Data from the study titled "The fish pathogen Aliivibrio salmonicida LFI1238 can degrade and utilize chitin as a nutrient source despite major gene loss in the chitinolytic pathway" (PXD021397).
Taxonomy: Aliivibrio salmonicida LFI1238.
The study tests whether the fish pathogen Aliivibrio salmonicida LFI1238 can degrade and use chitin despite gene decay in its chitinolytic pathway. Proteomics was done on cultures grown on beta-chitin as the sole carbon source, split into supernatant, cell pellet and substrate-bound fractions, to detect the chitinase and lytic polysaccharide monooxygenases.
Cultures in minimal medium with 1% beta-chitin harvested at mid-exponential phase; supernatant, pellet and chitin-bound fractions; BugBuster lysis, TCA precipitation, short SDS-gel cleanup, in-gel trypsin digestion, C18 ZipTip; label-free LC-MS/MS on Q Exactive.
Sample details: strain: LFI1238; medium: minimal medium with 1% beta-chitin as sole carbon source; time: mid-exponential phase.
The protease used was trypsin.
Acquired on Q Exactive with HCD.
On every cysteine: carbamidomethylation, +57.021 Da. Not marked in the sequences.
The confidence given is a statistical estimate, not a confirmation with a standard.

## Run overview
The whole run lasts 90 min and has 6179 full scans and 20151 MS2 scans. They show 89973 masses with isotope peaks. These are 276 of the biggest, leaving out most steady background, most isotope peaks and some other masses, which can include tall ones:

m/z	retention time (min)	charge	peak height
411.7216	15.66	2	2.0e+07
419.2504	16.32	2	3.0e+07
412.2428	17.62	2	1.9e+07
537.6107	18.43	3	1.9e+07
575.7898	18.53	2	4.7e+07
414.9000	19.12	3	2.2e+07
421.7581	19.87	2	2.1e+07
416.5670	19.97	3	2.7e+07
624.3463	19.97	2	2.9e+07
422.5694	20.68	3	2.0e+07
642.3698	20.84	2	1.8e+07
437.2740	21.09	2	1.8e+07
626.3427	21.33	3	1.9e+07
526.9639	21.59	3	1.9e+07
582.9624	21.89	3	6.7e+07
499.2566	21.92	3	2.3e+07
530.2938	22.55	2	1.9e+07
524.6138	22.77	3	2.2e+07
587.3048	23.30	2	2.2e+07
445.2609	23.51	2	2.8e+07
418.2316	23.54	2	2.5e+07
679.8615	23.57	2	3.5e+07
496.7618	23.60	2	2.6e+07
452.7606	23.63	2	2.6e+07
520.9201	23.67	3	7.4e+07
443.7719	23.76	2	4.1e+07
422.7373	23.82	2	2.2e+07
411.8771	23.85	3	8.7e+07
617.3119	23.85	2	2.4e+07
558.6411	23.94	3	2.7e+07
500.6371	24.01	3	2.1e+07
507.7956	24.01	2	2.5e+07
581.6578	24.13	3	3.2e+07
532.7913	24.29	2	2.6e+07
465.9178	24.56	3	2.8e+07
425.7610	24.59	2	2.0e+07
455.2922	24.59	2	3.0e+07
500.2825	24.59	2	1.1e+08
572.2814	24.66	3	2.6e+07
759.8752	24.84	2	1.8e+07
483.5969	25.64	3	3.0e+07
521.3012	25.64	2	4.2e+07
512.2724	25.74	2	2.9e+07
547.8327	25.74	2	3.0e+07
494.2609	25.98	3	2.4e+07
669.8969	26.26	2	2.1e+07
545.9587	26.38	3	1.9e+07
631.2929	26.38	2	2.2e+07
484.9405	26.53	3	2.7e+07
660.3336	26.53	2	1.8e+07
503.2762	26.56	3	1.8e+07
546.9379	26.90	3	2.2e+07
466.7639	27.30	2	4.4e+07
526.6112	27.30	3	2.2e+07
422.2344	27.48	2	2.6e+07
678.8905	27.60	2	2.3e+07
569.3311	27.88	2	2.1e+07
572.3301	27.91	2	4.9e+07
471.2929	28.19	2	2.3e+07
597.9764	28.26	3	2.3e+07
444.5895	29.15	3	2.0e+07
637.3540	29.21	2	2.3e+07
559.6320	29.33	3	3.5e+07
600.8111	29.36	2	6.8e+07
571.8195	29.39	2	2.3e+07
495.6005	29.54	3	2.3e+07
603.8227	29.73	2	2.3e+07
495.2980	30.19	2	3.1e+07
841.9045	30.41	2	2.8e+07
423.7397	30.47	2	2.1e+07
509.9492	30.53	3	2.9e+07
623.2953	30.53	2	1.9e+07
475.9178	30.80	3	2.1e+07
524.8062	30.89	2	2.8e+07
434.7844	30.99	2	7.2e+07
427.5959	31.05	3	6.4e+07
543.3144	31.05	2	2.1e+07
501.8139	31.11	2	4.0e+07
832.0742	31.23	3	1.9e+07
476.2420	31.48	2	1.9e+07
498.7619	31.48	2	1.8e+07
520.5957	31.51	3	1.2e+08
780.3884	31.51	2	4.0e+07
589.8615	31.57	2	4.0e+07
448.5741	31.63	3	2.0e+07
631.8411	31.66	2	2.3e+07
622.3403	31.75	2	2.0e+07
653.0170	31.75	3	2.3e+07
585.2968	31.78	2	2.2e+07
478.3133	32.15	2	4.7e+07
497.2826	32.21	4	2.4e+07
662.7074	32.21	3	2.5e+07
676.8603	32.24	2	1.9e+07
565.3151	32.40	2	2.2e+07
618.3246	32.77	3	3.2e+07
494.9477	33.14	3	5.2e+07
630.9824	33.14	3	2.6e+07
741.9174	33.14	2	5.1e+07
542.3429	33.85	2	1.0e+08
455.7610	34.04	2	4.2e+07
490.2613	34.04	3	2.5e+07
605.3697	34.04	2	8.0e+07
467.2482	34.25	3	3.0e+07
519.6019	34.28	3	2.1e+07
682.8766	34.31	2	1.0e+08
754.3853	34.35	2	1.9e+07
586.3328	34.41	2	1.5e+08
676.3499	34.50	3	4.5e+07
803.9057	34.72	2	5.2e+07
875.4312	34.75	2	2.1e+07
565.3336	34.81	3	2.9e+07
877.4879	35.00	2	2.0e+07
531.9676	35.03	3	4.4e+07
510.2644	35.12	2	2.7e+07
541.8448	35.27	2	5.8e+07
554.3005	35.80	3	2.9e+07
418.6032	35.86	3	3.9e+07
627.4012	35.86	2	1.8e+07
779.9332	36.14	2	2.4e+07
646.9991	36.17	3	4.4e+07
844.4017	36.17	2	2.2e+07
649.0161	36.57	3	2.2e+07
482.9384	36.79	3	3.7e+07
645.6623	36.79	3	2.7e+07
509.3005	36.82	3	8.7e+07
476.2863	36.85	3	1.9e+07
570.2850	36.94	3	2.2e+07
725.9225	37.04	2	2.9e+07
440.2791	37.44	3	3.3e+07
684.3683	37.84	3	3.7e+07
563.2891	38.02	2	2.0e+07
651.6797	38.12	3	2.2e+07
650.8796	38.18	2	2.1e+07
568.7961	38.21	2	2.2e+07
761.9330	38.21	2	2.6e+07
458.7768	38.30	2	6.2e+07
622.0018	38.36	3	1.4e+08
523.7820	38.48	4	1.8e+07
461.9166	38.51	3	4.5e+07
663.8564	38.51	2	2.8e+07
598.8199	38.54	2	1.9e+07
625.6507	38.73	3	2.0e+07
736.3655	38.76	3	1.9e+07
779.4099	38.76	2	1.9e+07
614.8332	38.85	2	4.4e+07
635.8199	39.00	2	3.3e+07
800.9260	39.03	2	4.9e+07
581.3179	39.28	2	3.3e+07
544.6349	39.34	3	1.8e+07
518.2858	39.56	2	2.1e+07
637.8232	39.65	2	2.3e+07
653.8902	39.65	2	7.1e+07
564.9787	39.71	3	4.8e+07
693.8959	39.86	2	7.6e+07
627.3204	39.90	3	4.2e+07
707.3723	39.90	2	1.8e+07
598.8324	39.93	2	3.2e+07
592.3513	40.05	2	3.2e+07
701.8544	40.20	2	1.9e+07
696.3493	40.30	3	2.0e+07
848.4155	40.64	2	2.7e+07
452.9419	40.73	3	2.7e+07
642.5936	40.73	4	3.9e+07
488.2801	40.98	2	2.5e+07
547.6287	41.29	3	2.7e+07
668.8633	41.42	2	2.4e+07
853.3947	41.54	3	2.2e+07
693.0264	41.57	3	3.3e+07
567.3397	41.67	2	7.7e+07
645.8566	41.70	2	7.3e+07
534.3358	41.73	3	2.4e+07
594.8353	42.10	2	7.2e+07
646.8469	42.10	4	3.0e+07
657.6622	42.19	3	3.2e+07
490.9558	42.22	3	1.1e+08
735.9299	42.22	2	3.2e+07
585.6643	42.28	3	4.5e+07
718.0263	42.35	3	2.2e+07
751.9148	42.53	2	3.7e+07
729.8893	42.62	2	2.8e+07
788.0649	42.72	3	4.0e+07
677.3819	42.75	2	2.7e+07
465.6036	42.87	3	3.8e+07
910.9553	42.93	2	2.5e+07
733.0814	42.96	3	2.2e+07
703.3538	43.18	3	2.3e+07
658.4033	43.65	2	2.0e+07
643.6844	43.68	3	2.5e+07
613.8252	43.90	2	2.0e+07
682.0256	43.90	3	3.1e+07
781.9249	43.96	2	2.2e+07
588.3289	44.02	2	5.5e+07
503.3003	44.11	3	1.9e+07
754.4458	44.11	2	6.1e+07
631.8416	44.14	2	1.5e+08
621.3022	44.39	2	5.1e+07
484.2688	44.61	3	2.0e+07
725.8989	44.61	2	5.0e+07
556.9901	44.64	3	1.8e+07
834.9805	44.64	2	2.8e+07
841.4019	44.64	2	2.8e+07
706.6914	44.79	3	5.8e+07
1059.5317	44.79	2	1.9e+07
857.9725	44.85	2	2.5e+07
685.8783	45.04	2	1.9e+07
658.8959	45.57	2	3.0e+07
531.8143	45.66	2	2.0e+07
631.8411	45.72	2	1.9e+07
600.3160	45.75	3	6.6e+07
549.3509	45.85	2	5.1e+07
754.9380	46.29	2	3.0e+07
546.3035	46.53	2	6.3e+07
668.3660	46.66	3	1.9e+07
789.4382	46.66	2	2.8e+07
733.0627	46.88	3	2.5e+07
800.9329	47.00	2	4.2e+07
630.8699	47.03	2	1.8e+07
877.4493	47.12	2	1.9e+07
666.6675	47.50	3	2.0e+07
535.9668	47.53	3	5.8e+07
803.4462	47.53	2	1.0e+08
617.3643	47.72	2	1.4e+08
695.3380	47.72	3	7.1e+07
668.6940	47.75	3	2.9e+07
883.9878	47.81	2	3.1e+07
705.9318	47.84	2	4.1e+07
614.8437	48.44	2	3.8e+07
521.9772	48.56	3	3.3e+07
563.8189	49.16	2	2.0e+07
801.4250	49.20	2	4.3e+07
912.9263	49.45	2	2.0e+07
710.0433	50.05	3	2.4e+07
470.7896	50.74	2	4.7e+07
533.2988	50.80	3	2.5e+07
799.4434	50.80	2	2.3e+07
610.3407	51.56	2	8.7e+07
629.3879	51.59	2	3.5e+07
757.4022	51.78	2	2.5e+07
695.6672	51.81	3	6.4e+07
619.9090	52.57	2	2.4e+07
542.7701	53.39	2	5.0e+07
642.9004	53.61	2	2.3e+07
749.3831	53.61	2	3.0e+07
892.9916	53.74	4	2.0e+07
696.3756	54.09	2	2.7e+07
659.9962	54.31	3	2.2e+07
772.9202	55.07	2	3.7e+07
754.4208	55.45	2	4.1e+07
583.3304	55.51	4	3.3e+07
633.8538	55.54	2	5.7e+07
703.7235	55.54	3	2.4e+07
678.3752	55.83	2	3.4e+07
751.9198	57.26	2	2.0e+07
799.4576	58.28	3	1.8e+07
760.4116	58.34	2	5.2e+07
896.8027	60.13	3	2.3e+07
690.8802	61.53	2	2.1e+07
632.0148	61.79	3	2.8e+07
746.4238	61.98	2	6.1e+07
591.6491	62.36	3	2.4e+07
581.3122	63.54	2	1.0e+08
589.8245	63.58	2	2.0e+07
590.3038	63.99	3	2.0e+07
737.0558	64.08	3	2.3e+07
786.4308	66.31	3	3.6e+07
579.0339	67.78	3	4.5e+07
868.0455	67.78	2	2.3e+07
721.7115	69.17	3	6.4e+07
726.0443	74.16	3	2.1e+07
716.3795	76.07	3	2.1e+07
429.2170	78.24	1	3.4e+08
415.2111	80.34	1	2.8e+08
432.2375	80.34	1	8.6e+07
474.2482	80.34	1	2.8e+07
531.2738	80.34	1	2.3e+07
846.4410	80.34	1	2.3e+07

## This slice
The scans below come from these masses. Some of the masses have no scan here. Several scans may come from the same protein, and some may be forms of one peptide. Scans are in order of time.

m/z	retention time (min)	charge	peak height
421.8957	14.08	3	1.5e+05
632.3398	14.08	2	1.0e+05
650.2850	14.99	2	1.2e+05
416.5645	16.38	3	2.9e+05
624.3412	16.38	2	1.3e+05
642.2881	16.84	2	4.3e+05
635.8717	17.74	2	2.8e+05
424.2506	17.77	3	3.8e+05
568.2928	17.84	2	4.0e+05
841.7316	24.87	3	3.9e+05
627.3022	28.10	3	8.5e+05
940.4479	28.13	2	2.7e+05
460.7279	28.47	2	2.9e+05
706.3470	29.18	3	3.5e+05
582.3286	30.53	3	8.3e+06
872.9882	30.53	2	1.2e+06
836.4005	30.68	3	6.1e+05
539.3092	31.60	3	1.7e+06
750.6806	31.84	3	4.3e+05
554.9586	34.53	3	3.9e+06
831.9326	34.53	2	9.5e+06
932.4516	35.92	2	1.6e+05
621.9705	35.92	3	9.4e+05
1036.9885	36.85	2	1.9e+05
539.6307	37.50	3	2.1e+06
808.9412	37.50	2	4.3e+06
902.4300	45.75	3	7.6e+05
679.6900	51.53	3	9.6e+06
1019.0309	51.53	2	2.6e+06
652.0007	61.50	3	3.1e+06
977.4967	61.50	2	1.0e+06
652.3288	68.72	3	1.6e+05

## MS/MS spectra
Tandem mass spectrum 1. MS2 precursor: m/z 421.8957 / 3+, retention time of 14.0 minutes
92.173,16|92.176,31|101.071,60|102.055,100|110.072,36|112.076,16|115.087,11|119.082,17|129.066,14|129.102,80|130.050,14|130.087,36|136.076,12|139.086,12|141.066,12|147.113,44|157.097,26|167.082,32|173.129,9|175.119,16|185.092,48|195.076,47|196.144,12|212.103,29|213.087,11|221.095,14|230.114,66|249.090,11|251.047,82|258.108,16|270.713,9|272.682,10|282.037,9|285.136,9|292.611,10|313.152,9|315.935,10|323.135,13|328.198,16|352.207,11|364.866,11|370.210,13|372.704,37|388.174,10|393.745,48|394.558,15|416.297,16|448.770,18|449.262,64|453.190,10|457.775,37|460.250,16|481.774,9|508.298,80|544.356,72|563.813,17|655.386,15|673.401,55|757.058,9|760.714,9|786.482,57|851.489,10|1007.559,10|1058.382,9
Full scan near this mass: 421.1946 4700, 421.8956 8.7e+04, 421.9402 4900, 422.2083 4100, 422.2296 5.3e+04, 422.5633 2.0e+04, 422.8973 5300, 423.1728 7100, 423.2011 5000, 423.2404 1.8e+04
Candidate peptides:
1. M(ox)TTQLEQLRK, 99%
Protein: Transaldolase (tal, B6ERE2)
Explained peaks:
ion	m/z
E immonium	102.055
y1-H2O	129.102
y8²⁺	508.298
y4	544.356
y7-NH3²⁺	449.262
Q immonium	101.071
y6	786.482
y5	673.401
b2-CH4SO	185.092
y6²⁺	393.745
y1	147.113
y7²⁺	457.775
y1-NH3	130.087
y7-H2O²⁺	448.770
y5-H2O²⁺	328.198
y3	416.297
y5-H2O	655.386
a2	221.095
b2	249.090
y4²⁺	272.682

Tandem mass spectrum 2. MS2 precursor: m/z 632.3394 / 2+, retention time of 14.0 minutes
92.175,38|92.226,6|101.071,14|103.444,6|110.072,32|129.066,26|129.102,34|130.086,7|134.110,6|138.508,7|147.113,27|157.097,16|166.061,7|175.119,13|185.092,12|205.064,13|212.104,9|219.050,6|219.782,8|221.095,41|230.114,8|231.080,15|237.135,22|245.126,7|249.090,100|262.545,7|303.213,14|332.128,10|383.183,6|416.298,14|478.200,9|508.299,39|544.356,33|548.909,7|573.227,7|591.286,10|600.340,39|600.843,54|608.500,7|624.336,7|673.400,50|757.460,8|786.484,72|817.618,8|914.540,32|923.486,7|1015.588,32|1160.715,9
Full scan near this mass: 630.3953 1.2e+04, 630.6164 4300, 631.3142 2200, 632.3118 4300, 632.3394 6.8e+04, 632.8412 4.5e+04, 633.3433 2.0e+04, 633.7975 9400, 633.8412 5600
Same neutral mass as scan 1, at another charge and at about the same time. Shared peaks include scan 1's b2, y1, y3, y4, y5, y6 and y8²⁺.
Candidate peptides:
1. M(ox)TTQLEQLRK, 99%
Protein: Transaldolase (tal, B6ERE2)
Explained peaks:
ion	m/z
b2	249.090
y6	786.484
parent-CH4SO²⁺ M+1	600.843
y5	673.400
a2	221.095
parent-CH4SO²⁺	600.340
y8²⁺	508.299
y1-H2O	129.102
y4	544.356
y8	1015.588
y7	914.540
y1	147.113
b2-H2O	231.080
y3	416.298
y2	303.213
Q immonium	101.071
b2-CH4SO	185.092
b5	591.286
b3-H2O	332.128
internal TQ-H2O	212.104
b4	478.200
internal TQ	230.114
y1-NH3	130.086

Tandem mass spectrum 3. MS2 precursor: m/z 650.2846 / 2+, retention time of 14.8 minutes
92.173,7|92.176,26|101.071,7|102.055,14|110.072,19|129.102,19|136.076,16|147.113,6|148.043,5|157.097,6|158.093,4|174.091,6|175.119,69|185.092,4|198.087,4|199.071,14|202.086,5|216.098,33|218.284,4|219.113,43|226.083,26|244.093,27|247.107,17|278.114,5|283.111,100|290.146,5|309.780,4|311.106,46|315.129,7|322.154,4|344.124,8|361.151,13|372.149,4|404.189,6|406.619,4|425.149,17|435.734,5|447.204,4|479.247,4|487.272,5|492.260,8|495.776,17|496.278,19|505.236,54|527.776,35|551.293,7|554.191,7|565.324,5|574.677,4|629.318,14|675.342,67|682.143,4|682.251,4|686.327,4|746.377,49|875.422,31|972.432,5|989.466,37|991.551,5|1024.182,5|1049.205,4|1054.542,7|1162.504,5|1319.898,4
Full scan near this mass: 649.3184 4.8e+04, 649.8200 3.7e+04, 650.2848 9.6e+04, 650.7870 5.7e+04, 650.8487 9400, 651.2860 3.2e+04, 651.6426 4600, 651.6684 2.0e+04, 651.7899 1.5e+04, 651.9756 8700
Candidate peptides:
1. M(ox)YNEAGITNDR, 99%
Protein: Transaldolase (tal, B6ERE2)
Explained peaks:
ion	m/z
a2	283.111
y1	175.119
y6	675.342
y4	505.236
y7	746.377
b2	311.106
y9	989.466
internal TN	216.098
y8	875.422
internal NE	244.093
internal NE-H2O	226.083
b2-CH4SO	247.107
b3	425.149
Y immonium	136.076
E immonium	102.055
b3-CH4SO	361.151
b4	554.191
internal NEA	315.129
y3	404.189
y9-NH3	972.432
internal YN	278.114
y2	290.146
internal NEAG	372.149
y1-NH3	158.093
internal TN-H2O	198.087
b6	682.251

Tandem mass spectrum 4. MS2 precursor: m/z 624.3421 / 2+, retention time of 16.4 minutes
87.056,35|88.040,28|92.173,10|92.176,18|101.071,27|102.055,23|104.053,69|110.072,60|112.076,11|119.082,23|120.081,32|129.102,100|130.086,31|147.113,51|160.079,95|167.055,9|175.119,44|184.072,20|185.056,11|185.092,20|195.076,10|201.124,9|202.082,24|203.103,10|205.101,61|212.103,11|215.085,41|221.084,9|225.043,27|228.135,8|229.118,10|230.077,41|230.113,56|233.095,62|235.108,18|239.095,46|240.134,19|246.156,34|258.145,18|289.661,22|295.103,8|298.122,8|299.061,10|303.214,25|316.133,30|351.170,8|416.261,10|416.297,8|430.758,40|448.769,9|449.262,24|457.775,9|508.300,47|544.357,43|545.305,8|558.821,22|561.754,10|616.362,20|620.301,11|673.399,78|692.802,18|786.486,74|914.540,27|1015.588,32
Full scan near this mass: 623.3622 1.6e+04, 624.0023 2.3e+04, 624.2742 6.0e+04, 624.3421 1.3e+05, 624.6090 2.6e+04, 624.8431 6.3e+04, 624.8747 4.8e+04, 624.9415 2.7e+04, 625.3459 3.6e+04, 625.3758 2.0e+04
Against scan 2, this peptide measures about 15.99 Da lighter. Shared peaks include that scan's y2, y3, y4, y5, y6, y7, y8 and y8²⁺. Moved by the same mass: scan 2's b2 to 233.095.
Candidate peptides:
1. MTTQLEQLRK, 99%
Protein: Transaldolase (tal, B6ERE2)
Explained peaks:
ion	m/z
y1-H2O	129.102
y5	673.399
y6	786.486
M immonium	104.053
b2	233.095
a2	205.101
internal TQ	230.113
y1	147.113
y8²⁺	508.300
y4	544.357
b2-H2O	215.085
y8	1015.588
y1-NH3	130.086
b3-H2O	316.133
Q immonium	101.071
y7	914.540
y2	303.214
y7-NH3²⁺	449.262
E immonium	102.055
y9²⁺	558.821
internal TT-H2O	185.092
internal TQ-H2O	212.103
internal TT	203.103
y7²⁺	457.775
y7-H2O²⁺	448.769
y3	416.297

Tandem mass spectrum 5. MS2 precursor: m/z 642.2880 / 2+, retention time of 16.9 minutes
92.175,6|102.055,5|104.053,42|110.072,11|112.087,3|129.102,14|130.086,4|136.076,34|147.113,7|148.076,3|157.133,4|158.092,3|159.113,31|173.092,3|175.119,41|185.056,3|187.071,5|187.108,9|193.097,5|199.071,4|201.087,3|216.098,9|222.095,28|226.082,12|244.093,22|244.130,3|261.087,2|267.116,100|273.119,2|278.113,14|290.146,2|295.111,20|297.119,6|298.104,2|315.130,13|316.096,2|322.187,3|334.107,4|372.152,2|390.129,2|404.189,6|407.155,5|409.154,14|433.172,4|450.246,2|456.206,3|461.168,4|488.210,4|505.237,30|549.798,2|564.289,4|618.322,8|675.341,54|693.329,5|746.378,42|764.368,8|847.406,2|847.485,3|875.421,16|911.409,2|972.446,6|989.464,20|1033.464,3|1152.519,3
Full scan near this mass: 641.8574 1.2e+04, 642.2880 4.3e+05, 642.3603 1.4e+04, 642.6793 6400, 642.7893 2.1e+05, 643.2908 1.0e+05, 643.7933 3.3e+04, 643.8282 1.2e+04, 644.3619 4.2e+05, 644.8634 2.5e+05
Compared with scan 3, the neutral mass is about 15.99 Da lighter. The peaks in common include that scan's y1, y2, y3, y4, y6, y7, y8 and y9. Moved by the same mass: that scan's b2 to 295.111, b3 to 409.154.
Candidate peptides:
1. MYNEAGITNDR, 99%
Protein: Transaldolase (tal, B6ERE2)
Explained peaks:
ion	m/z
a2	267.116
y6	675.341
M immonium	104.053
y7	746.378
y1	175.119
Y immonium	136.076
y4	505.237
internal NE	244.093
y9	989.464
b2	295.111
y8	875.421
internal YN	278.113
b3	409.154
internal NEA	315.130
internal NE-H2O	226.082
internal TN	216.098
y5	618.322
internal NEA-H2O	297.119
y3	404.189
y9-NH3	972.446
internal YNE	407.155
E immonium	102.055
y4-NH3	488.210
y1-NH3	158.092
y10	1152.519
internal EA	201.087
internal EA-CO	173.092
R-NH3 immonium	112.087
y2-NH3	273.119
y2	290.146
internal NEAG	372.152
Probable co-eluting peptide: SVGEM(ox)AENQFR [z=2] - b2 187.108, b3 244.130, y2 322.187, y3 450.246, y4 564.289, y5 693.329, y6 764.368, y7 911.409

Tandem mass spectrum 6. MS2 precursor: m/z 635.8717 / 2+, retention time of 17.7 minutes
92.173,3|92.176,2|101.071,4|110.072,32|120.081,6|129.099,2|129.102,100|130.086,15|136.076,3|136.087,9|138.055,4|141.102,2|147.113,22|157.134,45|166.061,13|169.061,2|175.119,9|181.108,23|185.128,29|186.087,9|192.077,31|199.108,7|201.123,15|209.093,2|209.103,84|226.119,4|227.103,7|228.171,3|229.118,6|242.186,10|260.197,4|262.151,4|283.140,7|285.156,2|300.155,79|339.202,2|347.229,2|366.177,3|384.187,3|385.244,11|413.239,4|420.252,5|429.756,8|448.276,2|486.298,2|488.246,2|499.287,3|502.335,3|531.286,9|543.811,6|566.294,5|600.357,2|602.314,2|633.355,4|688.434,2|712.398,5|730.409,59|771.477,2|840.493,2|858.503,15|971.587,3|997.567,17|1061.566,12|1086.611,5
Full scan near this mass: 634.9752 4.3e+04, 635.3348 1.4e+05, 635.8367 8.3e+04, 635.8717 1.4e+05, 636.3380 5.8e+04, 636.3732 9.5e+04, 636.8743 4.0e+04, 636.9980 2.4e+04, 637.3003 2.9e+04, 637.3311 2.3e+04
Candidate peptides:
1. ALDIKPGQTSIK, 99%
Protein: S-(hydroxymethyl)glutathione dehydrogenase (adhC, B6EH04)
Explained peaks:
ion	m/z
y1-H2O	129.102
b3	300.155
y7	730.409
a2	157.134
b2	185.128
y1	147.113
y1-NH3	130.086
y8	858.503
a4	385.244
y2-H2O	242.186
y8²⁺	429.756
internal PGQ	283.140
y10²⁺	543.811
y7-H2O	712.398
y10	1086.611
Q immonium	101.071
b4	413.239
y6	633.355
y2	260.197
y9	971.587
internal PGQT	384.187
y4	448.276
y3	347.229
y8-H2O	840.493
b7-H2O²⁺	339.202
y9²⁺	486.298
y11²⁺	600.357

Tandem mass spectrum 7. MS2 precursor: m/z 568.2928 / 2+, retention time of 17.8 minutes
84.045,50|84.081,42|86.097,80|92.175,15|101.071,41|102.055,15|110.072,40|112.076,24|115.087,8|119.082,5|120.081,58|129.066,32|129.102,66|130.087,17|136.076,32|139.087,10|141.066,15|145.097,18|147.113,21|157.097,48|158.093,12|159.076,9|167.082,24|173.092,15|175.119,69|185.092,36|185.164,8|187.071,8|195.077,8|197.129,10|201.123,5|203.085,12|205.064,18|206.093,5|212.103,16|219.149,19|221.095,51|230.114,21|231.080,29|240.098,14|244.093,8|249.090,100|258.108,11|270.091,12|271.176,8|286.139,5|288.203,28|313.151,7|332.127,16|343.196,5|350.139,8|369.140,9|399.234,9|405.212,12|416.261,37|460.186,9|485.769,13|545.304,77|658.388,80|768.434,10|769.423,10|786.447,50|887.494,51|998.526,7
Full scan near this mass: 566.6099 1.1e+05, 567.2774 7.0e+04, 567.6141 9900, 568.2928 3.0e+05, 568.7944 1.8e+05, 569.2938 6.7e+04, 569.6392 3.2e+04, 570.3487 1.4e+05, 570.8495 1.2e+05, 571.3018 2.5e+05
Relative to scan 2, the neutral mass is about 128.09 Da lighter. The peaks in common include that scan's b2. Shifted by that mass: scan 2's y2 to 175.119 (y1 here), y3 to 288.203 (y2 here), y4 to 416.261 (y3 here), y5 to 545.304 (y4 here), y6 to 658.388 (y5 here).
Candidate peptides:
1. M(ox)TTQLEQLR, 99%
Protein: Transaldolase (tal, B6ERE2)
Explained peaks:
ion	m/z
b2	249.090
L/I immonium	86.097
y5	658.388
y4	545.304
y1	175.119
a2	221.095
y7	887.494
E-H2O immonium	84.045
y6	786.447
Q immonium	101.071
y3	416.261
b2-CH4SO	185.092
b2-H2O	231.080
y2	288.203
internal TQ	230.114
internal TQ-H2O	212.103
b3-H2O	332.127
E immonium	102.055
internal EQ-H2O	240.098
y8-H2O²⁺	485.769
y1-NH3	158.093
internal EQ	258.108
y6-H2O	768.434
y6-NH3	769.423
b4-H2O	460.186
y3-NH3	399.234
b3	350.139
y2-NH3	271.176
b3-CH4SO	286.139
internal TQL	343.196

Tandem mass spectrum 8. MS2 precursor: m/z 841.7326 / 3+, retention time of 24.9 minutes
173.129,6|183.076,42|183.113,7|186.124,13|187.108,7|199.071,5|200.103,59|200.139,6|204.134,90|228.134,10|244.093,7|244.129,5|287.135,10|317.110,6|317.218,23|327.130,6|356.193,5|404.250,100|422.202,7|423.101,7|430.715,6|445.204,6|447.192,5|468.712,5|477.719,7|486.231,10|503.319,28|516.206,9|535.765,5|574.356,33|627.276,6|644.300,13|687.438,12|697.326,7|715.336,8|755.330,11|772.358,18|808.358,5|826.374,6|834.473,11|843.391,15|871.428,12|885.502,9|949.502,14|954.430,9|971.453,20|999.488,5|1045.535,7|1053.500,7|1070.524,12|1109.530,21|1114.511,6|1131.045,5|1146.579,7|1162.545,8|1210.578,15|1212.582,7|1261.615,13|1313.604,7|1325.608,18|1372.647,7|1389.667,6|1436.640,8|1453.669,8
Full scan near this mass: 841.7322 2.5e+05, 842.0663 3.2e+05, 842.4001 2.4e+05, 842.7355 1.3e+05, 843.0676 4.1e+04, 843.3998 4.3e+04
Candidate peptides:
1. AQSNDKAQQVQDTCDM(ox)LAVSIGK, 99%
Protein: Transaldolase (tal, B6ERE2)
Explained peaks:
ion	m/z
y4	404.250
y2	204.134
b2	200.103
b2-NH3	183.076
y6	574.356
y5	503.319
y3	317.218
y10	1109.530
b9	971.453
y12	1325.608
b8	843.391
y11	1210.578
y9	949.502
y12-CH4SO	1261.615
b6	644.300
y2-H2O	186.124
b10	1070.524
y7	687.438
y8	834.473
b9²⁺	486.231
b3	287.135
internal QV	228.134
b5	516.206
b9-NH3	954.430
y9-CH4SO	885.502
b7	715.336
y21²⁺	1162.545
y13-NH3	1436.640
y13	1453.669
internal QD	244.093
b9-NH3²⁺	477.719
y11-CH4SO	1146.579
b10-NH3	1053.500
y2-NH3	187.108
b7-H2O	697.326
y10-CH4SO	1045.535
internal CDM(ox)	423.101
b12	1313.604
b8²⁺	422.202
b6-NH3	627.276
internal KA	200.139
y13-CH4SO	1389.667
internal SNDK	445.204
b8-NH3	826.374
internal SND	317.110
internal DK	244.129
internal QQV	356.193
b10²⁺	535.765
internal DM(ox)LA	447.192

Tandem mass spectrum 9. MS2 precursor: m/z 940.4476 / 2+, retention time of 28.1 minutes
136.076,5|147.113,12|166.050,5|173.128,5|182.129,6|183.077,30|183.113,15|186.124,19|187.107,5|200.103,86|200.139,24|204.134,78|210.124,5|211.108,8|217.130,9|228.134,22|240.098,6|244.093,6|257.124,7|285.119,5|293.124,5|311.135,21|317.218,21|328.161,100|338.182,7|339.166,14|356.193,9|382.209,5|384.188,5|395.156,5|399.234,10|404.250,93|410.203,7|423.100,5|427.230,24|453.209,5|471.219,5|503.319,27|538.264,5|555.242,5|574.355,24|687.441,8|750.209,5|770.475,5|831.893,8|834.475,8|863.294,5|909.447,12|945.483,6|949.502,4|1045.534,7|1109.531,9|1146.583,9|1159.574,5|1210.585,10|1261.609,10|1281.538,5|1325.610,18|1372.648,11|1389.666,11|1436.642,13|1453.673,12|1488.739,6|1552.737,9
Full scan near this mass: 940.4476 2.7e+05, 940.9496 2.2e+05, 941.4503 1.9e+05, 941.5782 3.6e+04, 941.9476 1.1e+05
Compared with scan 8, the neutral mass is about 643.30 Da lighter. Recurring here: scan 8's y6, y7, y8, y9, y10, y11, y12 and y13. Moved by the same mass: scan 8's b9 to 328.161 (b3 here), b10 to 427.230 (b4 here).
Candidate peptides:
1. AQQVQDTCDM(ox)LAVSIGK, 99%
Protein: Transaldolase (tal, B6ERE2)
Explained peaks:
ion	m/z
b3	328.161
y4	404.250
b2	200.103
y2	204.134
b2-NH3	183.077
y5	503.319
internal QV-CO	200.139
y6	574.355
b4	427.230
internal QV	228.134
y3	317.218
b3-NH3	311.135
y2-H2O	186.124
y12	1325.610
y13-NH3	1436.642
y13	1453.673
y1	147.113
y13-CH4SO	1389.666
y11	1210.585
a4	399.234
y12-CH4SO	1261.609
y11-CH4SO	1146.583
y10	1109.531
internal QQV	356.193
y14	1552.737
y8	834.475
y15-H2O²⁺	831.893
y7	687.441
internal QQ	257.124
b4-NH3	410.203
y10-CH4SO	1045.534
internal QD	244.093
y14-CH4SO	1488.739
internal CDM(ox)	423.100
internal QVQD	471.219
y2-NH3	187.107
y8-CH4SO	770.475
b5-NH3	538.264
y9	949.502

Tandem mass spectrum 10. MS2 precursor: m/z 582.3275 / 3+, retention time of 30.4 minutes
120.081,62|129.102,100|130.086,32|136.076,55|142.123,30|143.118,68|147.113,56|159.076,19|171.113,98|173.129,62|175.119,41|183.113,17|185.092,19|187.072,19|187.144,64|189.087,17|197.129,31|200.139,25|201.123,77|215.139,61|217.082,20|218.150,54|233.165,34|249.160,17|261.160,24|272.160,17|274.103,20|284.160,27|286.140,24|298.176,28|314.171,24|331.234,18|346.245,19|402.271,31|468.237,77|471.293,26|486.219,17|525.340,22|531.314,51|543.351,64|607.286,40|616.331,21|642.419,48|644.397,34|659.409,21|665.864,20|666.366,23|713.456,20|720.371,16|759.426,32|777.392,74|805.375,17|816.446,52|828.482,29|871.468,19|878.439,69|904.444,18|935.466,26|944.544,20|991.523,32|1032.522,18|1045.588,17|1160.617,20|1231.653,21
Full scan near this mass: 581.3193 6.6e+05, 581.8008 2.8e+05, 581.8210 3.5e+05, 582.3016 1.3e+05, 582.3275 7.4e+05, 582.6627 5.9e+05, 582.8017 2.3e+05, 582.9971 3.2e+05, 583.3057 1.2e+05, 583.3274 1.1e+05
Candidate peptides:
1. KLTTVVADTGDIEAIAK, 99%
Protein: Transaldolase (tal, B6ERE2)
Explained peaks:
ion	m/z
y1-H2O	129.102
y2-NH3	201.123
b5	543.351
y1	147.113
y2	218.150
y8	816.446
y5	531.314
b6	642.419
y6	644.397
y7	759.426
y1-NH3	130.086
y4	402.271
b8	828.482
y2-H2O	200.139
internal IEA	314.171
internal VAD	286.140
b5-H2O	525.340
b7	713.456
internal DTG	274.103
y10	1032.522
y3	331.234

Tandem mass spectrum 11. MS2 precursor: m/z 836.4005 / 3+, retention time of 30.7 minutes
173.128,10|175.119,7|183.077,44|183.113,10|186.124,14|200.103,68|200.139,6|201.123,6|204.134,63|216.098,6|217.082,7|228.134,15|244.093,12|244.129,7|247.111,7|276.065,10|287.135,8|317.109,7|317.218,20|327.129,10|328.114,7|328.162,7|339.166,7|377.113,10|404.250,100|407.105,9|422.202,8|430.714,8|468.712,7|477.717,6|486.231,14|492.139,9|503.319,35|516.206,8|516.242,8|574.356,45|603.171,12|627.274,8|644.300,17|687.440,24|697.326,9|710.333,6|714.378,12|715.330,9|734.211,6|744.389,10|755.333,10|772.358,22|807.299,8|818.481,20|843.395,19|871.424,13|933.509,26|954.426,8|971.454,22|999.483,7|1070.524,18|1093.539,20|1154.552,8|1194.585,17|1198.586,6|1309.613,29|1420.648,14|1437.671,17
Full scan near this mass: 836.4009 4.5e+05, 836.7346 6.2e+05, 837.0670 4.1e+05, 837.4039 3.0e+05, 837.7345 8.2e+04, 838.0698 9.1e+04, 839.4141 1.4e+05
Compared with scan 8, this peptide measures about 16.00 Da lighter. The peaks in common include that scan's b9²⁺, b10, y2, y3, y4, y5, y6 and y7. Moved by the same mass: that scan's y8 to 818.481, y9 to 933.509, y10 to 1093.539, y11 to 1194.585, y12 to 1309.613.
Candidate peptides:
1. AQSNDKAQQVQDTCDMLAVSIGK, 99%
Protein: Transaldolase (tal, B6ERE2)
Explained peaks:
ion	m/z
y4	404.250
b2	200.103
y2	204.134
y6	574.356
b2-NH3	183.077
y5	503.319
y12	1309.613
y9	933.509
y7	687.440
b9	971.454
y10	1093.539
y3	317.218
y8	818.481
b8	843.395
b10	1070.524
y13	1437.671
b6	644.300
y11	1194.585
internal QV	228.134
y13-NH3	1420.648
b9²⁺	486.231
y2-H2O	186.124
internal QD	244.093
internal DTC	377.113
internal CD	276.065
internal SI-H2O	183.113
internal SI-CO	173.128
b7	715.330
internal CDM	407.105
b7-H2O	697.326
internal DTCD	492.139
b3	287.135
b6-NH3	627.274
b8²⁺	422.202
y21²⁺	1154.552
b9-NH3	954.426
b5	516.206
internal AQQ	328.162
internal DK	244.129
internal SND	317.109
internal DT	217.082
internal KA	200.139
y13-H2O²⁺	710.333
b11	1198.586
internal QS	216.098
b9-NH3²⁺	477.717
internal SI	201.123

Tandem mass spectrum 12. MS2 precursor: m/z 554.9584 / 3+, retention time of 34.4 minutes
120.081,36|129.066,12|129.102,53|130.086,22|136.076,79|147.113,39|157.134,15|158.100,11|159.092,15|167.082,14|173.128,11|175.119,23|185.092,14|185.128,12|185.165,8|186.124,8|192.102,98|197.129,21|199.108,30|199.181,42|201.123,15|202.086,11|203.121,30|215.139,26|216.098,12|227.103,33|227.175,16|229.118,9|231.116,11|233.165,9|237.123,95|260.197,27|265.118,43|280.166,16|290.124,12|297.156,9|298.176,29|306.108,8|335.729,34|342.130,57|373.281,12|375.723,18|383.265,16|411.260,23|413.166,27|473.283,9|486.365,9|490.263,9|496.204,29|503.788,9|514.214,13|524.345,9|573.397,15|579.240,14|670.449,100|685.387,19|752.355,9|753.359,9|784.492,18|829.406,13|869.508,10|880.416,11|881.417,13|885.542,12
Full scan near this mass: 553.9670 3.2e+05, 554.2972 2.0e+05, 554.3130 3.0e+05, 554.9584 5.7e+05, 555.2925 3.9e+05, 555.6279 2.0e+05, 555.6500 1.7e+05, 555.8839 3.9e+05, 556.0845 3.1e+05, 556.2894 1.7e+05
Candidate peptides:
1. YTPEDATTNPSLILK, 99%
Protein: Transaldolase (tal, B6ERE2)
Explained peaks:
ion	m/z
y6	670.449
a2	237.123
Y immonium	136.076
internal PED	342.130
y1-H2O	129.102
b2	265.118
y1	147.113
y6²⁺	335.729
internal PSL	298.176
internal PEDA	413.166
y2	260.197
internal PSLI	411.260
y1-NH3	130.086
y7	784.492
internal PSL-H2O	280.166
y5	573.397
internal PEDAT	514.214
y8	885.542
y3	373.281
internal PSLIL	524.345
y4	486.365

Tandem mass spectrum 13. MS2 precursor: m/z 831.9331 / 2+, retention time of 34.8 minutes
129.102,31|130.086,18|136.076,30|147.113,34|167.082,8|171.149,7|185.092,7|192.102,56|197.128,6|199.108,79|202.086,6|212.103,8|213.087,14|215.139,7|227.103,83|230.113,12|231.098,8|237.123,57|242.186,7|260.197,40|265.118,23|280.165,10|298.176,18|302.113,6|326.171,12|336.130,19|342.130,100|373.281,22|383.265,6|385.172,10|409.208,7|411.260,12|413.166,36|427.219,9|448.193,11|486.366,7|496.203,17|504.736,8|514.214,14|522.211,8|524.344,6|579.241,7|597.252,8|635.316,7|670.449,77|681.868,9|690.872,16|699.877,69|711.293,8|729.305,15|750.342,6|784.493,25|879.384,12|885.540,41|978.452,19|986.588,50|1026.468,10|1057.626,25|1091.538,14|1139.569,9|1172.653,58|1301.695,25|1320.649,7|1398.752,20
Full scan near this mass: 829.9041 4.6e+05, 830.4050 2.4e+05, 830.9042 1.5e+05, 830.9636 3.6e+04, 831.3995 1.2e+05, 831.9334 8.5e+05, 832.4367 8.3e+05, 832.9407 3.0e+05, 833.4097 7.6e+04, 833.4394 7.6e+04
The same neutral mass as scan 12, at another charge and at about the same time. Recurring here: that scan's b2, y1, y2, y3, y4, y6, y7 and y8.
Candidate peptides:
1. YTPEDATTNPSLILK, 99%
Protein: Transaldolase (tal, B6ERE2)
Explained peaks:
ion	m/z
internal PED	342.130
internal PE	227.103
internal TP	199.108
y6	670.449
y13²⁺	699.877
y11	1172.653
a2	237.123
y9	986.588
y8	885.540
y2	260.197
internal PEDA	413.166
y1	147.113
y1-H2O	129.102
Y immonium	136.076
y10	1057.626
y7	784.493
y12	1301.695
b2	265.118
y3	373.281
y13	1398.752
y1-NH3	130.086
internal PSL	298.176
y13-H2O²⁺	690.872
internal PEDAT	514.214
internal PSLI	411.260
internal PSL-H2O	280.165
internal NP	212.103
internal PS-H2O	167.082
y4	486.366
internal PS	185.092
y2-H2O	242.186
internal PSLIL	524.344
Probable co-eluting peptide: ETITQLVEDSYTHK [z=2] - b2 231.098, y5 635.316, y6 750.342, y7 879.384, y8 978.452, y9 1091.538, y11 1320.649

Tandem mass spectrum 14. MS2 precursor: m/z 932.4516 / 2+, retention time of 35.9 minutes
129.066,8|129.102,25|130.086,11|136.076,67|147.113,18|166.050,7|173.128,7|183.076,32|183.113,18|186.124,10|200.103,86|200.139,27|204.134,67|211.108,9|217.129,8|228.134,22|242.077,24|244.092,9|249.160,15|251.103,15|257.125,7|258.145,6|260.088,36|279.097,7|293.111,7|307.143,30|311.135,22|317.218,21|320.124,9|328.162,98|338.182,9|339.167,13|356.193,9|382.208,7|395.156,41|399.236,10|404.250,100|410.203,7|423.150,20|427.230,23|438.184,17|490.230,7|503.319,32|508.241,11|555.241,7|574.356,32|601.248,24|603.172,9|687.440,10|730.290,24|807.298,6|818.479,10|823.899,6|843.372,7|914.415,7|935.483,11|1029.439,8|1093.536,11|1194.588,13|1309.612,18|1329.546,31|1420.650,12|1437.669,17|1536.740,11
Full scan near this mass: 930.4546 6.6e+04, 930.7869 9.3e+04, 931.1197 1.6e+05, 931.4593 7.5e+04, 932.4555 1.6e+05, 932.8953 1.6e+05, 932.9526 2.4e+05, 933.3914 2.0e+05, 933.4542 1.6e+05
Relative to scan 9, the neutral mass is about 15.99 Da lighter. Shared peaks include that scan's b4, y1, y2, y3, y4, y5, y6 and y7. Moved by the same mass: scan 9's y8 to 818.479, y10 to 1093.536, y11 to 1194.588, y12 to 1309.612, y13 to 1437.669.
Candidate peptides:
1. AQQVQDTCDMLAVSIGK, 99%
Protein: Transaldolase (tal, B6ERE2)
Explained peaks:
ion	m/z
y4	404.250
b3	328.162
b2	200.103
y2	204.134
y6	574.356
b2-NH3	183.076
y5	503.319
internal QV-CO	200.139
y1-H2O	129.102
b4	427.230
internal QV	228.134
b3-NH3	311.135
y3	317.218
y1	147.113
y12	1309.612
y13	1437.669
y11	1194.588
y13-NH3	1420.650
y10	1093.536
y1-NH3	130.086
y14	1536.740
y2-H2O	186.124
y7	687.440
y8	818.479
a4	399.236
internal QD	244.092
internal QQV	356.193
internal QQ	257.125
b4-NH3	410.203
y15-H2O²⁺	823.899
internal AVS	258.145
Probable co-eluting peptide: GSDYIGDQDAIEYMCK [z=2] - b3 260.088, y2 307.143, b4 423.150, y3 438.184, y4 601.248, y5 730.290, y6 843.372, y7 914.415, y8 1029.439, y11 1329.546

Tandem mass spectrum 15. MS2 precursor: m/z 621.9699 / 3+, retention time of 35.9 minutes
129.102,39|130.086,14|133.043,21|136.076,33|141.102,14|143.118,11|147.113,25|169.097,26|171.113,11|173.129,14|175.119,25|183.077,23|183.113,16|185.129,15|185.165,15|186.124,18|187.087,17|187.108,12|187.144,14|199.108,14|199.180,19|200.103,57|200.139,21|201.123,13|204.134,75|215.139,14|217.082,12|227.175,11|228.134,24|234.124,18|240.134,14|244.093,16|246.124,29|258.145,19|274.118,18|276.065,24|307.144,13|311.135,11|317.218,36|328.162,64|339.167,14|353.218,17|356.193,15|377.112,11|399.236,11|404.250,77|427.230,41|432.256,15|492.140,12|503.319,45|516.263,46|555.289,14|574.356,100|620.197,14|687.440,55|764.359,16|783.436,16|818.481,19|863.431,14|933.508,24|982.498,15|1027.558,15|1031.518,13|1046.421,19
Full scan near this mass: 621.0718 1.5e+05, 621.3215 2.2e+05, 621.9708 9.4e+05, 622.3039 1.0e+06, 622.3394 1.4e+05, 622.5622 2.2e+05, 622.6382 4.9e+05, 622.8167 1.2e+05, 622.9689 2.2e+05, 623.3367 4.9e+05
Same neutral mass as scan 14, at another charge and at about the same time. Shared peaks include scan 14's y1, y2, y3, y4, y5, y6, y7 and y8.
Candidate peptides:
1. AQQVQDTCDMLAVSIGK, 99%
Protein: Transaldolase (tal, B6ERE2)
Explained peaks:
ion	m/z
y6	574.356
y4	404.250
y2	204.134
b3	328.162
b2	200.103
y7	687.440
y5	503.319
b4	427.230
y1-H2O	129.102
y3	317.218
y1	147.113
internal QV	228.134
y9	933.508
internal CD	276.065
b2-NH3	183.077
C(cam) immonium	133.043
internal QV-CO	200.139
internal AVS	258.145
b9	1046.421
y8	818.481
y2-H2O	186.124
internal QD	244.093
internal SI-H2O	183.113
internal QQV	356.193
internal LA	185.129
b5	555.289
internal SI-CO	173.129
internal AVS-H2O	240.134
y1-NH3	130.086
internal SI	201.123
internal DT	217.082
y2-NH3	187.108
internal DTCD	492.140
internal AV-CO	143.118
a4	399.236
internal AV	171.113
internal DTC	377.112
b3-NH3	311.135

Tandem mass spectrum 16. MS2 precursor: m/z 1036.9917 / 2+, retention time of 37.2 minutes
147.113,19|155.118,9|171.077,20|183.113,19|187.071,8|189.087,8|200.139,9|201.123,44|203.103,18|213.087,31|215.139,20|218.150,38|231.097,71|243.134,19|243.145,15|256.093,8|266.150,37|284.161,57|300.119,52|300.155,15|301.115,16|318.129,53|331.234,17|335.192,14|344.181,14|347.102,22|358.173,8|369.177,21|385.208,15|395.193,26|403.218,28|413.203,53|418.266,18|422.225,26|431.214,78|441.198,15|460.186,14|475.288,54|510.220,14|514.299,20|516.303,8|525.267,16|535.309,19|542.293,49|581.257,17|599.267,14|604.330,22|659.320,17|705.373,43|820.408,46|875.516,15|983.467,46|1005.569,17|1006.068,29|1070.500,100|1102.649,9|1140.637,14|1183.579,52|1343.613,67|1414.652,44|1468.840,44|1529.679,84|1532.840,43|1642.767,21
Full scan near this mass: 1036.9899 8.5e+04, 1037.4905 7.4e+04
Candidate peptides:
1. ISTEIDACLSYDTEGSIAK, 99%
Protein: Transaldolase (tal, B6ERE2)
Explained peaks:
ion	m/z
y10	1070.500
y14	1529.679
b4	431.214
internal TE	231.097
y12	1343.613
b3-H2O	284.161
y5	475.288
internal STE	318.129
b4-H2O	413.203
y11	1183.579
internal STE-H2O	300.119
y9	983.467
y8	820.408
b2	201.123
y13	1414.652
y7	705.373
y2	218.150
internal TE-H2O	213.087
a4	403.218
y6	604.330
internal DAC	347.102
y15	1642.767
internal ST-H2O	171.077
internal EI-CO	215.139
internal EI	243.134
y1	147.113
b2-H2O	183.113
y4	418.266
internal TE-CO	203.103
y3	331.234
b6	659.320
internal IDA	300.155
internal TEI	344.181
internal IDAC	460.186
y2-H2O	200.139
internal ST	189.087
internal DA	187.071

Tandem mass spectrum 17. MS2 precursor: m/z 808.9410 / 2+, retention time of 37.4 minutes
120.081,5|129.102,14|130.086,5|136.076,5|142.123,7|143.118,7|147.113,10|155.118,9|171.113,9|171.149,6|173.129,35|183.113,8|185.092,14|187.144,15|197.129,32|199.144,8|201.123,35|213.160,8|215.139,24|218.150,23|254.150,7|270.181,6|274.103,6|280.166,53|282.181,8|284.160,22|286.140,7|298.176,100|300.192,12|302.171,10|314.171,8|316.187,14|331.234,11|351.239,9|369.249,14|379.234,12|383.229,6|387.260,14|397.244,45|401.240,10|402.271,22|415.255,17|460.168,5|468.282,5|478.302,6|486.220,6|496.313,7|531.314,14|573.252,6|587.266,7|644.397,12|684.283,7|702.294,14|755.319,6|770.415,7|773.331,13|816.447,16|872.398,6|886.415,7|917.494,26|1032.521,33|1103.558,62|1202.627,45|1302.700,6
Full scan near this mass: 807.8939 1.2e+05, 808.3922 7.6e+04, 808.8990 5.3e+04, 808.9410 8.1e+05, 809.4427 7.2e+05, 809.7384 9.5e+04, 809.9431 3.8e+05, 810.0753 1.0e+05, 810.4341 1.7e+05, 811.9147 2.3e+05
Relative to scan 10, this peptide measures about 128.09 Da lighter. Recurring here: scan 10's y1, y2, y3, y4, y5, y6, y8 and y10. Shifted by that mass: scan 10's b5 to 415.255 (b4 here).
Candidate peptides:
1. LTTVVADTGDIEAIAK, 99%
Protein: Transaldolase (tal, B6ERE2)
Explained peaks:
ion	m/z
b3-H2O	298.176
y11	1103.558
y12	1202.627
b4-H2O	397.244
y2-NH3	201.123
y10	1032.521
b2-H2O	197.129
y9	917.494
b2	215.139
y2	218.150
y4	402.271
internal TTV-H2O	284.160
b4	415.255
y8	816.447
a2	187.144
a4	387.260
y1-H2O	129.102
b3	316.187
y5	531.314
internal TVV	300.192
y6	644.397
y3	331.234
internal TTV	302.171
y1	147.113
internal TTVV	401.240
internal VA	171.113
internal VV	199.144
internal TVV-H2O	282.181
internal IEA	314.171
internal VAD	286.140
b5-H2O	496.313
internal VA-CO	143.118
internal DTG	274.103
internal VV-CO	171.149
internal VVA	270.181
y1-NH3	130.086

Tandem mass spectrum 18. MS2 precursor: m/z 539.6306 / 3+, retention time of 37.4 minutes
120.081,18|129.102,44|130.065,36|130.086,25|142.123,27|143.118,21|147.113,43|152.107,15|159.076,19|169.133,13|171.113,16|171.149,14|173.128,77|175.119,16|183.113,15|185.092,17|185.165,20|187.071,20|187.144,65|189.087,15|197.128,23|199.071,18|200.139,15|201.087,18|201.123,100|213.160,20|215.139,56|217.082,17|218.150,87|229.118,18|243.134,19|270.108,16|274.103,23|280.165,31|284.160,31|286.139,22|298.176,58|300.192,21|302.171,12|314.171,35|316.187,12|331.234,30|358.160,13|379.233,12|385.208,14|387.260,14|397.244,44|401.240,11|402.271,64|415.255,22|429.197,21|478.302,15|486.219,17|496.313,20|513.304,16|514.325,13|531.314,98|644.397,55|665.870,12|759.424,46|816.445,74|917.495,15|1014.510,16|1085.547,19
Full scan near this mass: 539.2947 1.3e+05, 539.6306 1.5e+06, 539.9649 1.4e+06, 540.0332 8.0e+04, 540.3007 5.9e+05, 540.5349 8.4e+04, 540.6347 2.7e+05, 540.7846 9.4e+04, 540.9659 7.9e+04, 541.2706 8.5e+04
Same neutral mass as scan 17, at another charge and at about the same time. Shared peaks include that scan's y1, y2, y3, y4, y5, y6, y8 and y9.
Candidate peptides:
1. LTTVVADTGDIEAIAK, 99%
Protein: Transaldolase (tal, B6ERE2)
Explained peaks:
ion	m/z
y2-NH3	201.123
y5	531.314
y2	218.150
y8	816.445
a2	187.144
y4	402.271
b3-H2O	298.176
b2	215.139
y6	644.397
y7	759.424
b4-H2O	397.244
y1-H2O	129.102
y1	147.113
internal IEA	314.171
internal TTV-H2O	284.160
y3	331.234
y1-NH3	130.086
b2-H2O	197.128
internal DTG	274.103
internal VAD	286.139
b4	415.255
internal DIEA	429.197
internal VA-CO	143.118
internal TVV	300.192
b5-H2O	496.313
internal AD	187.071
y11-H2O	1085.547
internal TG	159.076
internal IE	243.134
internal DT-H2O	199.071
internal DI	229.118
internal EA	201.087
internal DT	217.082
y10-H2O	1014.510
internal VA	171.113
y5-H2O	513.304
y2-H2O	200.139
internal DT-CO	189.087
y9	917.495
internal VVAD	385.208
a4	387.260
b5	514.325
internal DIE	358.160
b3	316.187
internal TTV	302.171
internal TTVV	401.240

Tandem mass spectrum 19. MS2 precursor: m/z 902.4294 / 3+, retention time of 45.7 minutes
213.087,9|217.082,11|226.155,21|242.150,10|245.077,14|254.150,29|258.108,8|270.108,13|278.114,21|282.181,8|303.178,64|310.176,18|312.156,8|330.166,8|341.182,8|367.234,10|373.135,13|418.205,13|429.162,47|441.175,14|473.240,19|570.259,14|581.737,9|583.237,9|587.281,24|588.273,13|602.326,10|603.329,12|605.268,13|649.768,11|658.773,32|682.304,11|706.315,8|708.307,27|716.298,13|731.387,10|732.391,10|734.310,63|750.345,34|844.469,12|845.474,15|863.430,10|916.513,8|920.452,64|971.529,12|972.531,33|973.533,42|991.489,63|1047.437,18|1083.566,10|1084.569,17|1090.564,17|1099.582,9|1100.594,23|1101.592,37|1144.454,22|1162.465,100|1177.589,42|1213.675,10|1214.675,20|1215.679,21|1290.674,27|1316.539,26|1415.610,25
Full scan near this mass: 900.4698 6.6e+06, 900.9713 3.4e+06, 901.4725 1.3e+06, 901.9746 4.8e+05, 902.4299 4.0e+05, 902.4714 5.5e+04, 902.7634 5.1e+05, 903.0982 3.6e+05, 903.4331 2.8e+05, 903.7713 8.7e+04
Candidate peptides:
1. EGRDFEPSEDPGVISVAGIYNYYK, 99%
Protein: Transaldolase (tal, B6ERE2)
Explained peaks:
ion	m/z
b10	1162.465
y7	920.452
b6	734.310
y8	991.489
internal PSED	429.162
y10	1177.589
y5	750.345
b12²⁺	658.773
internal PGV	254.150
b13²⁺	708.307
y11	1290.674
b12	1316.539
b13	1415.610
y4	587.281
b10-H2O	1144.454
internal YN	278.114
y3	473.240
y2	310.176
b9	1047.437
y9	1090.564
internal ED	245.077
y4-NH3	570.259
b4-NH3	441.175
b6-H2O	716.298
internal DPG	270.108
b5	605.268
b12-H2O²⁺	649.768
internal SE	217.082
y6	863.430
internal AGI	242.150
internal PGVI	367.234
internal DP	213.087
internal PSEDPG	583.237
b10²⁺	581.737
a6	706.315

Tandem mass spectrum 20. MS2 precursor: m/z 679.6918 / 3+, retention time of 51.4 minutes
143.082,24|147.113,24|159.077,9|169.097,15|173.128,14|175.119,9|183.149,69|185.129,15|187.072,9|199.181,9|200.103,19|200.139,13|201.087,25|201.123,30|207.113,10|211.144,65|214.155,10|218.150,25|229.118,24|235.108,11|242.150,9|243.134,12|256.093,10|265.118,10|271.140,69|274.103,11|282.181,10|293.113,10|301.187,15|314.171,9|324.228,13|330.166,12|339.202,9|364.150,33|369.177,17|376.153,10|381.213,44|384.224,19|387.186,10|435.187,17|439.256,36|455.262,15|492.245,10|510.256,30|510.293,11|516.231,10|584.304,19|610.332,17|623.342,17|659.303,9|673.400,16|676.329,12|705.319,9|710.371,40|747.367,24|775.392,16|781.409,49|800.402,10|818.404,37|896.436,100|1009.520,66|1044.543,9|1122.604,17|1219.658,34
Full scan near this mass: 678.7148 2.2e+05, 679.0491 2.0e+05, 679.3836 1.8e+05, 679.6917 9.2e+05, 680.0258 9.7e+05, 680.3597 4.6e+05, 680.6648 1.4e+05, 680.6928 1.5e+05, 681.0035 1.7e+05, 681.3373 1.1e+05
Candidate peptides:
1. AAQIAEYAPLIDASIEYAK, 99%
Protein: Transaldolase (tal, B6ERE2)
Explained peaks:
ion	m/z
y8	896.436
b3	271.140
internal PL-CO	183.149
y9	1009.520
internal PL	211.144
y7	781.409
y3	381.213
y6	710.371
b8	818.404
internal PLID	439.256
y11	1219.658
internal AEY	364.150
y2-NH3	201.123
y4	510.256
y2	218.150
internal AE	201.087
b2	143.082
y1	147.113
internal ID	229.118
b7	747.367
b6	584.304
internal AQ	200.103
b4	384.224
y5	623.342
internal AEYA	435.187
y10	1122.604
y11²⁺	610.332
internal AP	169.097
b5	455.262
internal IA	185.129
y2-H2O	200.139
internal PLI	324.228
internal SIE	330.166
internal IE	243.134
internal YA	235.108
internal DAS	274.103
internal PLIDA	510.293
internal QI-CO	214.155
y4-H2O	492.245
internal EY	293.113
internal EY-CO	265.118
internal YA-CO	207.113
internal APL	282.181
internal IDAS	387.186
internal DAS-H2O	256.093
internal QI	242.150
internal AS	159.077
internal IAE	314.171
internal DA	187.072

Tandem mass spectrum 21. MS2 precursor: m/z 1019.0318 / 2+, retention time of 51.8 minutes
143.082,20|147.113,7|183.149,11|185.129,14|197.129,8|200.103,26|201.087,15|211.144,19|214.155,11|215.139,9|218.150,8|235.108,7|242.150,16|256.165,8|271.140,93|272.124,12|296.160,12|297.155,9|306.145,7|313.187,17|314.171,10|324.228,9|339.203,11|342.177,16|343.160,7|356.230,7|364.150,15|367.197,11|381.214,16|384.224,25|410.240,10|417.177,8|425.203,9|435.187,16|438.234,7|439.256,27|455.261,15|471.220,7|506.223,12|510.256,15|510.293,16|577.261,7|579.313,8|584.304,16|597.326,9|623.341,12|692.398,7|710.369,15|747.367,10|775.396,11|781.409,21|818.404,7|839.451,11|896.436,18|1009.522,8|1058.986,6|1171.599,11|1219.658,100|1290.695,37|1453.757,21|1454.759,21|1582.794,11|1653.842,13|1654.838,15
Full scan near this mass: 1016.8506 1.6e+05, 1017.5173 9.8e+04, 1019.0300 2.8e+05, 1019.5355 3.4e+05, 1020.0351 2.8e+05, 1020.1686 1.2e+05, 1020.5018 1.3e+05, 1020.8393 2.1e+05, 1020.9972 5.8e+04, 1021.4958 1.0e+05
Same neutral mass as scan 20, in a different charge state and at about the same time. Recurring here: that scan's y3, y4, y5, y6, y7, y8, y9 and y11.
Candidate peptides:
1. AAQIAEYAPLIDASIEYAK, 99%
Protein: Transaldolase (tal, B6ERE2)
Explained peaks:
ion	m/z
y11	1219.658
b3	271.140
y12	1290.695
internal PLID	439.256
internal AQ	200.103
b4	384.224
y7	781.409
y13 M+1	1454.759
y13	1453.757
b2	143.082
internal PL	211.144
y8	896.436
internal AQI	313.187
y3	381.214
internal QI	242.150
b6	584.304
internal AEYA	435.187
internal PLIDA	510.293
y15 M+1	1654.838
y6	710.369
b5	455.261
y4	510.256
internal AE	201.087
internal AEY	364.150
internal IA	185.129
y15	1653.842
internal IAE-H2O	296.160
y5	623.341
y14	1582.794
b4-NH3	367.197
internal QI-CO	214.155
internal PL-CO	183.149
b7	747.367
internal IAE	314.171
internal PLIDAS	597.326
internal PLI	324.228
y2	218.150
y9	1009.522
a4	356.230
y1	147.113
b5-NH3	438.234
internal YA	235.108
b8	818.404

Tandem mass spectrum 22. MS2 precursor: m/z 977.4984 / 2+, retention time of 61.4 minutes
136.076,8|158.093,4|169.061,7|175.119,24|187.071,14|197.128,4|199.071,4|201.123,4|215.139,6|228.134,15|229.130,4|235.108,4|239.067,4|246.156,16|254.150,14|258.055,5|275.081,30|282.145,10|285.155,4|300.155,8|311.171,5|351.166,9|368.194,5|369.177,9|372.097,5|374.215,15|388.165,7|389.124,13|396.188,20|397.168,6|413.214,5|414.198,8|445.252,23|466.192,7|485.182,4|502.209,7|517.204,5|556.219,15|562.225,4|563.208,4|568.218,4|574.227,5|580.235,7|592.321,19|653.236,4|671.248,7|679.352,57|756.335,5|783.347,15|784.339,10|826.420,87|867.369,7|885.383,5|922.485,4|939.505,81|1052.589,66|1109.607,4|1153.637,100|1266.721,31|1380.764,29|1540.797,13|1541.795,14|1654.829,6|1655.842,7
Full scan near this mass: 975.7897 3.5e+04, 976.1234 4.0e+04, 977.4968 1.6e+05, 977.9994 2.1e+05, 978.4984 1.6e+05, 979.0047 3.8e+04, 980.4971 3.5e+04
Candidate peptides:
1. EGINCNLTLLFSFAQAR, 99%
Protein: Transaldolase (tal, B6ERE2)
Explained peaks:
ion	m/z
y10	1153.637
y7	826.420
y8	939.505
y9	1052.589
y6	679.352
y11	1266.721
internal NC	275.081
y12	1380.764
y1	175.119
y4	445.252
b4-H2O	396.188
y5	592.321
y2	246.156
b5-H2O	556.219
b7-H2O	783.347
internal IN	228.134
y3	374.215
y13 M+1	1541.795
b2	187.071
y13	1540.797
internal NCN	389.124
b3-H2O	282.145
b4	414.198
b3	300.155
y14 M+1	1655.842
b6-NH3	671.248
internal INC	388.165
internal INCN	502.209
b2-H2O	169.061
b4-NH3	397.168
y14	1654.829
internal LT	215.139
b8-NH3	885.383
b5	574.227
y1-NH3	158.093
internal FS	235.108
internal LT-H2O	197.128
y2-NH3	229.130
y8-NH3	922.485
internal GIN	285.155

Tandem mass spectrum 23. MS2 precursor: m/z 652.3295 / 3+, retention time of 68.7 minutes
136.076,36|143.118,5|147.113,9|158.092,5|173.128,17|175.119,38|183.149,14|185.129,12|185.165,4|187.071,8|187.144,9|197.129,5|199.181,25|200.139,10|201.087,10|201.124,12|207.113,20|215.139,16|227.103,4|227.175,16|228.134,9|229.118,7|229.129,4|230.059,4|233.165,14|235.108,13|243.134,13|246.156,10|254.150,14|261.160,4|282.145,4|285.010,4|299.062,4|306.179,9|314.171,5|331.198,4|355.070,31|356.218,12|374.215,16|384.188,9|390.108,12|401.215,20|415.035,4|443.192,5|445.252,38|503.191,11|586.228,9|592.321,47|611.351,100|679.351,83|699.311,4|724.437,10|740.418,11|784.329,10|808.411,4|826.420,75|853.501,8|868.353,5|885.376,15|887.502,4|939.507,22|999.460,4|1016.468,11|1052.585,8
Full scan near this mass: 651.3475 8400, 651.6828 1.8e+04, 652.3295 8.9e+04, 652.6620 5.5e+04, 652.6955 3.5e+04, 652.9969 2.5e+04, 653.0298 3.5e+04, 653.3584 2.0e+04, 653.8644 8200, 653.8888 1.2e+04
Against scan 22, this peptide measures about 0.98 Da heavier. The peaks in common include scan 22's y2, y3, y4, y5, y6, y7, y8 and y9.
Candidate peptides:
1. EGINCN(deam)LTLLFSFAQAR, 55%
2. EGIN(deam)CNLTLLFSFAQAR, 45%
Protein: Transaldolase (tal, B6ERE2)
Explained peaks under the best match:
ion	m/z
y6	679.351
y7	826.420
y5	592.321
y4	445.252
y1	175.119
internal LL-CO	199.181
y8	939.507
internal FS-CO	207.113
internal LL	227.175
y3	374.215
internal LT	215.139
b8-H2O	885.376
internal LF-CO	233.165
internal FS	235.108
internal NCN(deam)	390.108
internal N(deam)L-CO	201.124
internal INCN(deam)	503.191
b9	1016.468
b7-H2O	784.329
internal IN-CO	200.139
y2	246.156
internal LT-CO	187.144
internal IN	228.134
y9	1052.585
b2	187.071
internal N(deam)L	229.118
internal LT-H2O	197.129
y1-NH3	158.092
internal LF	261.160
b3-H2O	282.145
y2-NH3	229.129
y7-H2O	808.411

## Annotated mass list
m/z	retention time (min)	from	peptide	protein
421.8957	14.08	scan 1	M(ox)TTQLEQLRK	tal
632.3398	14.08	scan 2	M(ox)TTQLEQLRK	tal
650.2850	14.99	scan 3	M(ox)YNEAGITNDR	tal
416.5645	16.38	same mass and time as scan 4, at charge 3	MTTQLEQLRK	tal
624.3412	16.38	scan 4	MTTQLEQLRK	tal
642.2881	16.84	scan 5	MYNEAGITNDR	tal
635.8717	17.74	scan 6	ALDIKPGQTSIK	adhC
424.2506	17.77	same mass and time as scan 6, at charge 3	ALDIKPGQTSIK	adhC
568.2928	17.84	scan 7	M(ox)TTQLEQLR	tal
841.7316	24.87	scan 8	AQSNDKAQQVQDTCDM(ox)LAVSIGK	tal
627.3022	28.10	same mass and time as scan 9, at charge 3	AQQVQDTCDM(ox)LAVSIGK	tal
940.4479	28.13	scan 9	AQQVQDTCDM(ox)LAVSIGK	tal
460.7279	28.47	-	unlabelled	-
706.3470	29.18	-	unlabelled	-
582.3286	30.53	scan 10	KLTTVVADTGDIEAIAK	tal
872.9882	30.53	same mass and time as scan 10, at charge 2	KLTTVVADTGDIEAIAK	tal
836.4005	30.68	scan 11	AQSNDKAQQVQDTCDMLAVSIGK	tal
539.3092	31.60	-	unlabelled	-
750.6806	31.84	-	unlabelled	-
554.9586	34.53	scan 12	YTPEDATTNPSLILK	tal
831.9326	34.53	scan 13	YTPEDATTNPSLILK	tal
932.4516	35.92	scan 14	AQQVQDTCDMLAVSIGK	tal
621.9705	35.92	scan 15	AQQVQDTCDMLAVSIGK	tal
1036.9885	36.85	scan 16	ISTEIDACLSYDTEGSIAK	tal
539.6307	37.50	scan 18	LTTVVADTGDIEAIAK	tal
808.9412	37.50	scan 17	LTTVVADTGDIEAIAK	tal
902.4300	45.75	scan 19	EGRDFEPSEDPGVISVAGIYNYYK	tal
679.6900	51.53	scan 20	AAQIAEYAPLIDASIEYAK	tal
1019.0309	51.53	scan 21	AAQIAEYAPLIDASIEYAK	tal
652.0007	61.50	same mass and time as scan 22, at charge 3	EGINCNLTLLFSFAQAR	tal
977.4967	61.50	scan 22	EGINCNLTLLFSFAQAR	tal
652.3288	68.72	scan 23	EGINCN(deam)LTLLFSFAQAR (site uncertain)	tal

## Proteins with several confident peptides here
- Scans 1, 2, 3, 4, 5, 7, 8, 9, 10, 11, 12, 13, 14, 15, 16, 17, 18, 19, 20, 21, 22 and 23: 12 peptides of Transaldolase (tal, B6ERE2). These scans cover residues 1-83, 93-111, 118-128, 149-165 and 190-213 of its 316 residues.